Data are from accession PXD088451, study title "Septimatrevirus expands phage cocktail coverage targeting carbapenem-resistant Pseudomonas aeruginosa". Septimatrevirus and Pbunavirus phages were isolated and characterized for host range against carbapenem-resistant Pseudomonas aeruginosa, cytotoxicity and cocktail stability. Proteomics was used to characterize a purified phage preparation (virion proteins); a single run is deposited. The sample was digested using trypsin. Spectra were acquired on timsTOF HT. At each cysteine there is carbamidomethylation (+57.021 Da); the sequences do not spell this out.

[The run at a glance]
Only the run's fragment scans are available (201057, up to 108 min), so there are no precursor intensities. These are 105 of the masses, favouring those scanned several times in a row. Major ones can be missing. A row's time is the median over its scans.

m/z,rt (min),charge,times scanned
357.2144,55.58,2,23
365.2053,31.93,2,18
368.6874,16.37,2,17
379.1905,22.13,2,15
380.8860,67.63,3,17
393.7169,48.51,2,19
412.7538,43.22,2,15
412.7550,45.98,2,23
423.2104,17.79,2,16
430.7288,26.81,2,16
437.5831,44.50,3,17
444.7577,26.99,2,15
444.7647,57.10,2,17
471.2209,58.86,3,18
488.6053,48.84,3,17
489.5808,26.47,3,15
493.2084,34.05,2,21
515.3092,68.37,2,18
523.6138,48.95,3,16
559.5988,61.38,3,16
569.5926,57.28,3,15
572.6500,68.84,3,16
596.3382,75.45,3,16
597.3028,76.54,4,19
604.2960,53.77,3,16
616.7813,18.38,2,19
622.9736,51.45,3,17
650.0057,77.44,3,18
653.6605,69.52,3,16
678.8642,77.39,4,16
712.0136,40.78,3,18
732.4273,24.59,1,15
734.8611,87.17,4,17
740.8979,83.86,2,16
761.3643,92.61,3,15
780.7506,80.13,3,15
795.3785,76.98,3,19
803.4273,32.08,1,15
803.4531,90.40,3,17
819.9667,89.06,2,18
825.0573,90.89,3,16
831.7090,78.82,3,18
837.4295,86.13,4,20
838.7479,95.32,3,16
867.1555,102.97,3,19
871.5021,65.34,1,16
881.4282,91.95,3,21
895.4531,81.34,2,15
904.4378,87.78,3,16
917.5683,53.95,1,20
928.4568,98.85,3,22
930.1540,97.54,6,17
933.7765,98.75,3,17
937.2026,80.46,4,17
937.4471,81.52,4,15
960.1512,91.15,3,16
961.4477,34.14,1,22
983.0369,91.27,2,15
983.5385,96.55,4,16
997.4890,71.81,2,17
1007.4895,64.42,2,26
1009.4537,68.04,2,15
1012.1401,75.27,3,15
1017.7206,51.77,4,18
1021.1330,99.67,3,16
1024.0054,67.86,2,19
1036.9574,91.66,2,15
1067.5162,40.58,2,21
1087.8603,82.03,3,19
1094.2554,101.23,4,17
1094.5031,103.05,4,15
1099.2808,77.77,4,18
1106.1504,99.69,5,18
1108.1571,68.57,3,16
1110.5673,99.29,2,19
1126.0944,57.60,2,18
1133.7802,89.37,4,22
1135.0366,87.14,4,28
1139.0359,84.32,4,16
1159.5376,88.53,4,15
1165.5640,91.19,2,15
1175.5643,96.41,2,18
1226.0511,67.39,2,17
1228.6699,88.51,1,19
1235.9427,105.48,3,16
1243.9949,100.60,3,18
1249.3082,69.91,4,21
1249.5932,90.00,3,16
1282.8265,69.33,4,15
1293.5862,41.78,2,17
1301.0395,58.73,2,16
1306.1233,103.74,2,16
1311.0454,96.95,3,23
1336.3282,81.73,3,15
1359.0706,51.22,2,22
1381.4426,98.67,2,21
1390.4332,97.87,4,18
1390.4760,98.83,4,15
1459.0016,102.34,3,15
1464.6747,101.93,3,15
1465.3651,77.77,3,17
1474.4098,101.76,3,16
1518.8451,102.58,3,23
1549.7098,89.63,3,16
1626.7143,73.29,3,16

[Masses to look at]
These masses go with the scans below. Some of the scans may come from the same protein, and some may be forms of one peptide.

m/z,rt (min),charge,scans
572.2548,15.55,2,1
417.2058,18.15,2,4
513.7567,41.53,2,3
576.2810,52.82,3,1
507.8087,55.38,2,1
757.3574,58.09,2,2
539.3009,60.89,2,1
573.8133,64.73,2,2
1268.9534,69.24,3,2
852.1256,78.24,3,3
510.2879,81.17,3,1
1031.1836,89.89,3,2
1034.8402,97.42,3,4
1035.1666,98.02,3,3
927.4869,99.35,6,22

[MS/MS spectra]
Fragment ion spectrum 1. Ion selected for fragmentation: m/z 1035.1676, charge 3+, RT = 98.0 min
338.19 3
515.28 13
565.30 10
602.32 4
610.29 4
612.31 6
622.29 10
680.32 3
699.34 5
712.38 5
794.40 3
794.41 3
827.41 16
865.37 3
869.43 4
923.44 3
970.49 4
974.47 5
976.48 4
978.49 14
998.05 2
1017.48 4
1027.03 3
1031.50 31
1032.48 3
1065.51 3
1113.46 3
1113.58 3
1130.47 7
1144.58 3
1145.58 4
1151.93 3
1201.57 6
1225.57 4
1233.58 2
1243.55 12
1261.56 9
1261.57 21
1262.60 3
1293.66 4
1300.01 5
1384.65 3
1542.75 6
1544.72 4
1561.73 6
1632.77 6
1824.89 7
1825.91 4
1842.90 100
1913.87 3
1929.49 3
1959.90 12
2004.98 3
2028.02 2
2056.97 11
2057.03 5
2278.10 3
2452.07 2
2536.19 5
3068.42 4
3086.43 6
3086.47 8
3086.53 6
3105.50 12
Call: QYYLNSN(+0.98)YTIPLASDQSLGFDFNIYR (35%); or QYYLN(+0.98)SNYTIPLASDQSLGFDFNIYR (35%); or Q(+0.98)YYLNSNYTIPLASDQSLGFDFNIYR (15%)
The fragments leave the site open.
Matched peaks (best match): {"565.30": "y4", "712.38": "y5", "827.41": "y6", "974.47": "y7", "978.49": "y17++", "1031.50": "y8", "1130.47": "b9-H2O", "1144.58": "y9", "1145.58": "y9 13C", "1233.58": "a10", "1243.55": "b10-H2O", "1261.57": "b10", "1542.75": "b13", "1544.72": "y13-NH3", "1561.73": "y13", "1632.77": "y14", "1824.89": "y16-H2O", "1842.90": "y16", "1959.90": "b17", "2057.03": "y18", "2536.19": "y22"}

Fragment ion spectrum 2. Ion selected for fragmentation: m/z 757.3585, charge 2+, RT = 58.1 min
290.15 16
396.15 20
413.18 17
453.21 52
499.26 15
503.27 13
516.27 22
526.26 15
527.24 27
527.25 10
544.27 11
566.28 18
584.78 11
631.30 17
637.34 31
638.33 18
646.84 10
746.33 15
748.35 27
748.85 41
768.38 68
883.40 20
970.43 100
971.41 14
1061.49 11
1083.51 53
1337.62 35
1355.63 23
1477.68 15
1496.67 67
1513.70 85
Call: SAGNTLSDMAIYDR (99%)
Matched peaks: {"290.15": "y2", "413.18": "b5-H2O", "453.21": "y3", "526.26": "b6-H2O", "527.24": "b6-NH3", "544.27": "b6", "566.28": "y4", "631.30": "b7", "637.34": "y5", "746.33": "b8", "748.35": "parent-H2O++", "748.85": "parent-NH3++", "768.38": "y6", "883.40": "y7", "970.43": "y8", "1061.49": "b11", "1083.51": "y9", "1337.62": "y12-H2O", "1355.63": "y12", "1513.70": "parent"}

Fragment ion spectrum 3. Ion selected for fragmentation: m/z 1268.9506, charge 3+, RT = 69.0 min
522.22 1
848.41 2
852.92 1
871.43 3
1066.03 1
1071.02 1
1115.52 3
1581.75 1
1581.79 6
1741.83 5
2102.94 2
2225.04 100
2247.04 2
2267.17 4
Call: not identified

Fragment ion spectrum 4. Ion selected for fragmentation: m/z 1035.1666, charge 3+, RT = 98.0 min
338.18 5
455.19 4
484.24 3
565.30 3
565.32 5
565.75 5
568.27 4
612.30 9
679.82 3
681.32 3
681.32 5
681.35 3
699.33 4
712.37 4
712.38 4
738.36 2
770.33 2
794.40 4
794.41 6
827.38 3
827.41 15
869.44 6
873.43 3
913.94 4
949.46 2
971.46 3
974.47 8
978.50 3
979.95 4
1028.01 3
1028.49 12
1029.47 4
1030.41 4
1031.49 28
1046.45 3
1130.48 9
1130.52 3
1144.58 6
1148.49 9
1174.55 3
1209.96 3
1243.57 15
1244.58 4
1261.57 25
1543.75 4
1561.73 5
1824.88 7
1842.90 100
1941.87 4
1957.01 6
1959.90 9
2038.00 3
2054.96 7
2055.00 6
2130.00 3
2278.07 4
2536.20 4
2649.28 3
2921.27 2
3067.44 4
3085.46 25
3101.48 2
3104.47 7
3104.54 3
Call: QYYLN(+0.98)SNYTIPLASDQSLGFDFNIYR (85%); or QYYLNSN(+0.98)YTIPLASDQSLGFDFNIYR (15%)
The fragments leave the site open.
Matched peaks (best match): {"338.18": "y2", "455.19": "b3", "565.32": "y4", "568.27": "b4", "612.30": "PLASDQ internal", "712.38": "y5", "770.33": "b6", "827.41": "y6", "873.43": "y15++", "974.47": "y7", "978.50": "y17++", "1030.41": "b8-NH3", "1031.49": "y8", "1130.48": "b9-H2O", "1144.58": "y9", "1148.49": "b9", "1243.57": "b10-H2O", "1261.57": "b10", "1561.73": "y13", "1824.88": "y16-H2O", "1842.90": "y16", "1941.87": "b17-H2O", "1959.90": "b17", "2054.96": "b18-H2O", "2130.00": "b19", "2536.20": "y22", "2649.28": "y23"}

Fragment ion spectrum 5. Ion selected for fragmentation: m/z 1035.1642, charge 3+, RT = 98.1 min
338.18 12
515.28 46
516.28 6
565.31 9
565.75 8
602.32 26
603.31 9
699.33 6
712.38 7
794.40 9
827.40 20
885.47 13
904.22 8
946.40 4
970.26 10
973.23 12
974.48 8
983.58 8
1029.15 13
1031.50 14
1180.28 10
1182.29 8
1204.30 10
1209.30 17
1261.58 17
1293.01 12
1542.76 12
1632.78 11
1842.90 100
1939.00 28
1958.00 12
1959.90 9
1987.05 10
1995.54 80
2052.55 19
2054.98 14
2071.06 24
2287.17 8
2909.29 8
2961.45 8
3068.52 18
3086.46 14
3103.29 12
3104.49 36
Call: QYYLNSN(+0.98)YTIPLASDQSLGFDFNIYR (45%); or QYYLN(+0.98)SNYTIPLASDQSLGFDFNIYR (35%); or Q(+0.98)YYLNSNYTIPLASDQSLGFDFNIYR (5%)
The fragments leave the site open.
Matched peaks (best match): {"338.18": "y2", "565.31": "y4", "712.38": "y5", "827.40": "y6", "974.48": "y7", "1029.15": "parent-H2O+++", "1031.50": "y8", "1261.58": "b10", "1542.76": "b13", "1632.78": "y14", "1842.90": "y16", "1959.90": "b17", "2054.98": "b18-H2O"}

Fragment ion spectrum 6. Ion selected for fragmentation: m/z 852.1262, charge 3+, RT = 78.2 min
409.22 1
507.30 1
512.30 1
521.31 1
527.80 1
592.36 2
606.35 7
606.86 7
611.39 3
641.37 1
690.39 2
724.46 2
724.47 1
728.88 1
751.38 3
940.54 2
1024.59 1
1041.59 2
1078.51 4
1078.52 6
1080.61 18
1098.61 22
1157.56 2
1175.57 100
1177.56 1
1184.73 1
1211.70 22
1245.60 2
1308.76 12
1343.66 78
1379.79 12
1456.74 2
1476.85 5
Call: RLEIVLTDTGLPAPPTEGDAVAYR (90%)
Matched peaks: {"409.22": "y3", "512.30": "b9-H2O++", "521.31": "b9++", "606.35": "b11++", "606.86": "b11++ 13C", "611.39": "b5", "690.39": "b13++", "724.47": "b6", "728.88": "y14++", "751.38": "y7", "940.54": "b8", "1024.59": "b9-NH3", "1041.59": "b9", "1078.52": "y10", "1080.61": "b10-H2O", "1098.61": "b10", "1157.56": "y11-H2O", "1175.57": "y11", "1211.70": "b11", "1308.76": "b12", "1343.66": "y13", "1379.79": "b13", "1456.74": "y14", "1476.85": "b14"}

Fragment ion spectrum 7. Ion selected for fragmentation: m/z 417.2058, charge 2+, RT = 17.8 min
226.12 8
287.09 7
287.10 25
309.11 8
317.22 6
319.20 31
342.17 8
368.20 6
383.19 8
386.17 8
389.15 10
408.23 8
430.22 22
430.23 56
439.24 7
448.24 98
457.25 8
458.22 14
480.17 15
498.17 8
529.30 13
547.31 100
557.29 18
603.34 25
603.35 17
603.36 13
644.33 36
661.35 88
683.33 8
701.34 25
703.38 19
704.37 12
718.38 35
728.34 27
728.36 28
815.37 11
Call: DGNVEATK (98%)
Matched peaks: {"287.10": "b3", "319.20": "y3", "386.17": "b4", "430.23": "y4-H2O", "448.24": "y4", "498.17": "b5-NH3", "529.30": "y5-H2O", "547.31": "y5", "644.33": "y6-NH3", "661.35": "y6", "701.34": "y7-NH3", "718.38": "y7"}

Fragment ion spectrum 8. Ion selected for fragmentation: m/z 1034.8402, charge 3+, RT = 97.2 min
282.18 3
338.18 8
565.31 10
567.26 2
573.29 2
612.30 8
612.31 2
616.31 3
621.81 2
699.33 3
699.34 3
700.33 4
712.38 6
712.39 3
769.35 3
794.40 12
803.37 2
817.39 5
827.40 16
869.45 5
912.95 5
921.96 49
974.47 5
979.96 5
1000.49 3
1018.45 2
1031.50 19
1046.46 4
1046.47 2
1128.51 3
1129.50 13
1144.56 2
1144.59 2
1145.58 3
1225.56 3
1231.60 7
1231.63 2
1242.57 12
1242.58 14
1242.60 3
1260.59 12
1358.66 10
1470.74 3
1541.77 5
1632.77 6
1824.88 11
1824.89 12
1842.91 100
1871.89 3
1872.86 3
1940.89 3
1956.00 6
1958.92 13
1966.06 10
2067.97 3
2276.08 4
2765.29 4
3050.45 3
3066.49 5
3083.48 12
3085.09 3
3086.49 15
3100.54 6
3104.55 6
Compared with scan 4, the neutral mass is about 0.98 Da lighter. The peaks in common include that scan's y2, y4, y5, y6, y7, y8, y9 and y16. Shifted by that mass: that scan's b6 to 769.35, b10 to 1260.59, b17 to 1958.92.
Call: QYYLNSNYTIPLASDQSLGFDFNIYR (99%)
Matched peaks: {"282.18": "PLA internal", "338.18": "y2", "565.31": "y4", "612.30": "PLASDQ internal", "616.31": "y10++", "712.38": "y5", "769.35": "b6", "827.40": "y6", "912.95": "y16-H2O++", "921.96": "y16++", "974.47": "y7", "1031.50": "y8", "1046.46": "b8", "1129.50": "b9-H2O", "1144.59": "y9", "1231.60": "y10", "1242.58": "b10-H2O", "1260.59": "b10", "1470.74": "b12", "1541.77": "b13", "1632.77": "y14", "1824.89": "y16-H2O", "1842.91": "y16", "1871.89": "b16", "1940.89": "b17-H2O", "1956.00": "y17", "1958.92": "b17", "2276.08": "b20", "2765.29": "b24"}

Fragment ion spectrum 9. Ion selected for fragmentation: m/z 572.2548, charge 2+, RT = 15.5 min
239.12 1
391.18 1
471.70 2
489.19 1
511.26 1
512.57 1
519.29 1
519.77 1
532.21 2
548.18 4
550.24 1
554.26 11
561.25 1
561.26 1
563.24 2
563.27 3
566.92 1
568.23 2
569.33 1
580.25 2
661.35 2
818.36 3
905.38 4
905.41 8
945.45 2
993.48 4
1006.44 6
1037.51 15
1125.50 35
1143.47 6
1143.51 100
Call: HTSGEAEQER (85%)
Matched peaks: {"561.26": "y4", "818.36": "y7", "905.41": "y8", "1006.44": "y9", "1143.51": "parent"}

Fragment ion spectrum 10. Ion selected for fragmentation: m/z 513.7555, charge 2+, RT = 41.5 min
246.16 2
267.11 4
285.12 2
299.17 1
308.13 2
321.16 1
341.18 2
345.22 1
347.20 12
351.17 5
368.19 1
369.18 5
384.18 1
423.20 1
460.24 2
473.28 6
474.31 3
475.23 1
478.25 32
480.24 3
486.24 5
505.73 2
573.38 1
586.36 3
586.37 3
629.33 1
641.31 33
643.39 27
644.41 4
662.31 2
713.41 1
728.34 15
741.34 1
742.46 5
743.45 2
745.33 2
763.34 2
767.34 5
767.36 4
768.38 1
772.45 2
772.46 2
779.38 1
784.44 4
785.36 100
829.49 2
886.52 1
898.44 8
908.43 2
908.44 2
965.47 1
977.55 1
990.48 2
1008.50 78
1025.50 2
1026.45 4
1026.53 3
Call: QLGSYMTAR (99%)
Matched peaks: {"246.16": "y2", "299.17": "b3", "308.13": "GSY internal", "321.16": "y5++", "347.20": "y3", "368.19": "b4-H2O", "369.18": "b4-NH3", "384.18": "y7-H2O++", "460.24": "y4-H2O", "478.25": "y4", "641.31": "y5", "728.34": "y6", "763.34": "b7-H2O", "767.36": "y7-H2O", "785.36": "y7", "898.44": "y8"}

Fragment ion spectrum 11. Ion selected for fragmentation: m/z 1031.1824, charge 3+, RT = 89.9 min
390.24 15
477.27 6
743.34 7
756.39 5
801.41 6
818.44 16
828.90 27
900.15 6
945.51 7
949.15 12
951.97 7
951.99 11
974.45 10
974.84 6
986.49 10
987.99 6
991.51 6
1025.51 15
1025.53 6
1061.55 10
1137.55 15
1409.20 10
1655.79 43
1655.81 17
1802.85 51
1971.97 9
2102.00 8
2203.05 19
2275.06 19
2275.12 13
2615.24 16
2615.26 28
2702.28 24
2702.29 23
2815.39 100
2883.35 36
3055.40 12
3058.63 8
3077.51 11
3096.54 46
Call: YILSGGNLATEAVFPDTWHGSAMDAINLK (90%)
Matched peaks: {"390.24": "b3", "477.27": "b4", "801.41": "b8-NH3", "818.44": "b8", "1025.51": "parent-NH3+++", "1137.55": "y21++", "1655.79": "y15", "1802.85": "y16", "2102.00": "y19", "2203.05": "y20", "2615.26": "y25", "2702.29": "y26", "2815.39": "y27"}

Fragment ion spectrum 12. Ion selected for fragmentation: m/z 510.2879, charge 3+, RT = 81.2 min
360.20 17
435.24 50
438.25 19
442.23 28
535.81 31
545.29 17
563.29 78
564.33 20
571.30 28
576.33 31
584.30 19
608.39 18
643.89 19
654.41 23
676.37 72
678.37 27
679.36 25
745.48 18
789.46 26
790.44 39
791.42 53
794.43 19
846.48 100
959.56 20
Call: GGDIVQLGLLQYPR (99%)
Matched peaks: {"435.24": "y3", "442.23": "b5", "535.81": "y9-NH3++", "563.29": "y4", "676.37": "y5", "789.46": "y6", "846.48": "y7", "959.56": "y8"}

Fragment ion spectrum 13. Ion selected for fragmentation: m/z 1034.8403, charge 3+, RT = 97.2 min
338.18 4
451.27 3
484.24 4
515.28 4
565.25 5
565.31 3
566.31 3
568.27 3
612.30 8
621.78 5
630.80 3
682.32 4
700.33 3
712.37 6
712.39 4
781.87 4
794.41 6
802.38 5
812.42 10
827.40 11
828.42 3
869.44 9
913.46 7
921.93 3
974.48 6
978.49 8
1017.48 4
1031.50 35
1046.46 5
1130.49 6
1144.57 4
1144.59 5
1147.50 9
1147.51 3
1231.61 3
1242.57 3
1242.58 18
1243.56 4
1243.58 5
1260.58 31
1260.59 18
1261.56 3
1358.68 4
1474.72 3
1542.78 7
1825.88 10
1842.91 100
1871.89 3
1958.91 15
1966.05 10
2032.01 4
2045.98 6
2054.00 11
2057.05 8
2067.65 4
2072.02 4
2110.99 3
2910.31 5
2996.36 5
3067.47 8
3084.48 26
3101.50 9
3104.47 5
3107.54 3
Same precursor as scan 8 and at about the same time. Shared peaks include scan 8's y4, y5, y6, y7, y8, y9, y10 and y16.
Call: QYYLNSNYTIPLASDQSLGFDFNIYR (99%)
Matched peaks: {"338.18": "y2", "451.27": "y3", "484.24": "PLASD internal", "565.31": "y4", "568.27": "b4", "612.30": "PLASDQ internal", "682.32": "b5", "712.37": "y5", "827.40": "y6", "913.46": "y16-NH3++", "974.48": "y7", "978.49": "y17++", "1031.50": "y8", "1046.46": "b8", "1130.49": "b9-NH3", "1144.59": "y9", "1147.51": "b9", "1231.61": "y10", "1242.58": "b10-H2O", "1243.56": "b10-NH3", "1243.58": "b10-H2O 13C", "1260.59": "b10", "1474.72": "y12", "1825.88": "y16-NH3", "1842.91": "y16", "1871.89": "b16", "1958.91": "b17", "2054.00": "b18-H2O", "2057.05": "y18", "2072.02": "b18", "2110.99": "b19-H2O", "2910.31": "b25-H2O"}

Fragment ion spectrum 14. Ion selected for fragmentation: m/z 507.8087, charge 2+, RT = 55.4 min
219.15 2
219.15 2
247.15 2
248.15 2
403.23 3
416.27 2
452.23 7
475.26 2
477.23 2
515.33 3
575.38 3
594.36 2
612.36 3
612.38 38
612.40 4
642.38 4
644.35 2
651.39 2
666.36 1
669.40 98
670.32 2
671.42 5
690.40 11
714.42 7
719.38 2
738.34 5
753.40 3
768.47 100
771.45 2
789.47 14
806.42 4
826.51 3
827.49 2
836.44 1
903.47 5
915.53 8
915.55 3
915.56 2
Call: VFVGPVIQR (99%)
Matched peaks: {"219.15": "a2", "247.15": "b2", "403.23": "b4", "416.27": "y3", "515.33": "y4", "612.38": "y5", "669.40": "y6", "768.47": "y7", "915.55": "y8"}

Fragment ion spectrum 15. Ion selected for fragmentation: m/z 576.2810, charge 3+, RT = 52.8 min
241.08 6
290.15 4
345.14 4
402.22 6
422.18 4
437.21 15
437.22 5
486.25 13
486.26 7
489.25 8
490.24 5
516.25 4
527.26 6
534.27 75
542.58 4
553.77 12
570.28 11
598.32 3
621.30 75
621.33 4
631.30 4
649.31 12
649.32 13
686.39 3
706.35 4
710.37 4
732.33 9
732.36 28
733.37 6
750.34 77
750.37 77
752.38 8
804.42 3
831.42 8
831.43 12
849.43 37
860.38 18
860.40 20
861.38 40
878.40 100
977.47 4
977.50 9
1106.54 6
Call: KIEDYTVQESPFDR (99%)
Matched peaks: {"290.15": "y2", "345.14": "QES internal", "437.21": "y3", "486.25": "b4", "489.25": "b8++", "534.27": "y4", "553.77": "b9++", "570.28": "parent-H2O+++", "621.30": "y5", "649.32": "b5", "732.33": "y6-H2O", "732.36": "b6-H2O", "750.34": "y6", "750.37": "b6", "831.43": "b7-H2O", "849.43": "b7", "860.40": "y7-H2O", "861.38": "y7-NH3", "878.40": "y7", "977.47": "y8", "977.50": "b8", "1106.54": "b9"}

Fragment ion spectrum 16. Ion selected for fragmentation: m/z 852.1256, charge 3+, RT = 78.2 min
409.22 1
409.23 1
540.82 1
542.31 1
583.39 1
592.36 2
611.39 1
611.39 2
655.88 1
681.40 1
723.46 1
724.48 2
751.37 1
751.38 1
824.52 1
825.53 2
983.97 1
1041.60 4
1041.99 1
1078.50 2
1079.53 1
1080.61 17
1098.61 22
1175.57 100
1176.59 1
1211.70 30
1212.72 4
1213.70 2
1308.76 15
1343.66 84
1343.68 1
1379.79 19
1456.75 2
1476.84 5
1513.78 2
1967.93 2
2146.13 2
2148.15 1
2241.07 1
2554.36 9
The same precursor as scan 6 and at about the same time. Recurring here: scan 6's b13, b14, y3, y7, y10, y11, y13 and y14.
Call: RLEIVLTDTGLPAPPTEGDAVAYR (90%)
Matched peaks: {"409.22": "y3", "583.39": "a5", "611.39": "b5", "681.40": "b13-H2O++", "724.48": "b6", "751.37": "y7", "825.53": "b7", "1041.60": "b9", "1078.50": "y10", "1080.61": "b10-H2O", "1098.61": "b10", "1175.57": "y11", "1211.70": "b11", "1308.76": "b12", "1343.66": "y13", "1379.79": "b13", "1456.75": "y14", "1476.84": "b14", "1513.78": "y15", "2146.13": "b21", "2554.36": "parent"}

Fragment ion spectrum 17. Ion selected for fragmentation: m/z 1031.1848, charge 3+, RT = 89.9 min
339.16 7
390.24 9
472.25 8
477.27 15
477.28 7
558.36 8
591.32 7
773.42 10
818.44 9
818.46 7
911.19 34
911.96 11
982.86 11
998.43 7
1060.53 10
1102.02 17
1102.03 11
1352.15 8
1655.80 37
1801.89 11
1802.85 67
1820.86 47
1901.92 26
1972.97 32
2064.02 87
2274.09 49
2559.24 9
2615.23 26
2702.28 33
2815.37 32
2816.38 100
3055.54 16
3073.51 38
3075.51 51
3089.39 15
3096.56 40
Same precursor as scan 11 and at about the same time. Shared peaks include that scan's b3, b4, b8, y15, y16, y25, y26 and y27.
Call: YILSGGNLATEAVFPDTWHGSAMDAINLK (90%)
Matched peaks: {"390.24": "b3", "477.27": "b4", "558.36": "y5", "591.32": "b6", "818.44": "b8", "1102.03": "y20++", "1655.80": "y15", "1802.85": "y16", "1901.92": "y17", "1972.97": "y18", "2274.09": "y21", "2615.23": "y25", "2702.28": "y26", "2815.37": "y27", "2816.38": "y27 13C"}

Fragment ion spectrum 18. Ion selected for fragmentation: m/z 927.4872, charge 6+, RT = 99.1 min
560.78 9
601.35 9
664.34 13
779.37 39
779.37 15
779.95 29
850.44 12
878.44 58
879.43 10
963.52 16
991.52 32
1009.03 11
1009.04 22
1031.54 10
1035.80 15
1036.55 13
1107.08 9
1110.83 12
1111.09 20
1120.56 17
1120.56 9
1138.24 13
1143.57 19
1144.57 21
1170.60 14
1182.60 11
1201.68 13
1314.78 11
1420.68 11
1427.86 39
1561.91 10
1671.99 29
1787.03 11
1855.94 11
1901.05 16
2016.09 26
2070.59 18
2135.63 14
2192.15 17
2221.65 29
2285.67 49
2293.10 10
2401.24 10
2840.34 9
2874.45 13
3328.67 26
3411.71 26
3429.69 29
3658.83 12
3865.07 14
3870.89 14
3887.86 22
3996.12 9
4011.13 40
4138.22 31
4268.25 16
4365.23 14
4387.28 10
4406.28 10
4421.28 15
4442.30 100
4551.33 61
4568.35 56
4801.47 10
Call: none found

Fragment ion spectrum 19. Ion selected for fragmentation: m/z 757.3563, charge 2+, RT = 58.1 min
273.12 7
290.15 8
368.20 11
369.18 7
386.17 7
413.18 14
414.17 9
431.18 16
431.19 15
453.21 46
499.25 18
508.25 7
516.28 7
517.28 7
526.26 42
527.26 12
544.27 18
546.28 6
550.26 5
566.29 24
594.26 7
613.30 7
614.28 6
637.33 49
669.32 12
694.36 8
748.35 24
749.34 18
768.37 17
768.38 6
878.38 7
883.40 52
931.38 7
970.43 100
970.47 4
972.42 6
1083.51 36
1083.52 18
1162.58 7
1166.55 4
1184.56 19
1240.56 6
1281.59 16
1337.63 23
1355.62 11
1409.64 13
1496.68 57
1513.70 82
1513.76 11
Same precursor as scan 2 and at about the same time. Recurring here: scan 2's y3, y4, y5, y6, y7, y8, y9 and y12.
Call: SAGNTLSDMAIYDR (99%)
Matched peaks: {"273.12": "y2-NH3", "290.15": "y2", "413.18": "b5-H2O", "414.17": "b5-NH3", "431.18": "b5", "431.19": "DMAI internal", "453.21": "y3", "516.28": "a6", "526.26": "b6-H2O", "544.27": "b6", "566.29": "y4", "613.30": "b7-H2O", "614.28": "b7-NH3", "637.33": "y5", "669.32": "y12-H2O++", "748.35": "parent-H2O++", "768.37": "y6", "883.40": "y7", "931.38": "b10-NH3", "970.43": "y8", "1083.51": "y9", "1166.55": "y10-H2O", "1184.56": "y10", "1281.59": "y11-NH3", "1337.63": "y12-H2O", "1355.62": "y12", "1409.64": "y13-NH3"}

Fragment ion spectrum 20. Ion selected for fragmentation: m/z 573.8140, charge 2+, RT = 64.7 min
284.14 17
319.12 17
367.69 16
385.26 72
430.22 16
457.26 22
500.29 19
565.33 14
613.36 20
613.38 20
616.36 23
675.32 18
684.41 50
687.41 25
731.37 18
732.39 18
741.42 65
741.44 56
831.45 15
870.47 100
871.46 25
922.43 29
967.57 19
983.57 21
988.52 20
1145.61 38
Call: YLEGALDPLR (99%)
Matched peaks: {"385.26": "y3", "500.29": "y4", "613.36": "y5", "684.41": "y6", "741.42": "y7", "870.47": "y8", "983.57": "y9"}

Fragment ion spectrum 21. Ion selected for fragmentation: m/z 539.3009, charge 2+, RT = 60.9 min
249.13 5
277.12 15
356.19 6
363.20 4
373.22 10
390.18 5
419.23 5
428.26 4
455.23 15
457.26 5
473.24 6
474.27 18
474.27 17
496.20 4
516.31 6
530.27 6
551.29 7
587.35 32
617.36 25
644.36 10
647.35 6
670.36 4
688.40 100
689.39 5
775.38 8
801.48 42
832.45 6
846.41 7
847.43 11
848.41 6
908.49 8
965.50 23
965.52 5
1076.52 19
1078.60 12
Call: EFITLTPTR (99%)
Matched peaks: {"249.13": "a2", "277.12": "b2", "356.19": "y3-NH3", "373.22": "y3", "473.24": "b4-H2O", "474.27": "y4", "587.35": "y5", "688.40": "y6", "801.48": "y7"}
Further peaks fit a co-eluting peptide: LGGYATLDLR (2+), giving y4 516.31, y5 617.36, y8 908.49, y9 965.50

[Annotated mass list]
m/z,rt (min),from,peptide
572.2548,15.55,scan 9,HTSGEAEQER
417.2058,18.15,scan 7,DGNVEATK
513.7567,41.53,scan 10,QLGSYMTAR
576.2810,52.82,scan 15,KIEDYTVQESPFDR
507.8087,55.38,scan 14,VFVGPVIQR
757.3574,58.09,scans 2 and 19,SAGNTLSDMAIYDR
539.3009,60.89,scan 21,EFITLTPTR
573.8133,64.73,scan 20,YLEGALDPLR
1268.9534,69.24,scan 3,unassigned
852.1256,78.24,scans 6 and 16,RLEIVLTDTGLPAPPTEGDAVAYR
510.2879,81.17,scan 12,GGDIVQLGLLQYPR
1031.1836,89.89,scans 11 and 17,YILSGGNLATEAVFPDTWHGSAMDAINLK
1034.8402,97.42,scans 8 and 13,QYYLNSNYTIPLASDQSLGFDFNIYR
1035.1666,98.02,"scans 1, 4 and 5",QYYLN(+0.98)SNYTIPLASDQSLGFDFNIYR (site uncertain)
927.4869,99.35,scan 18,unassigned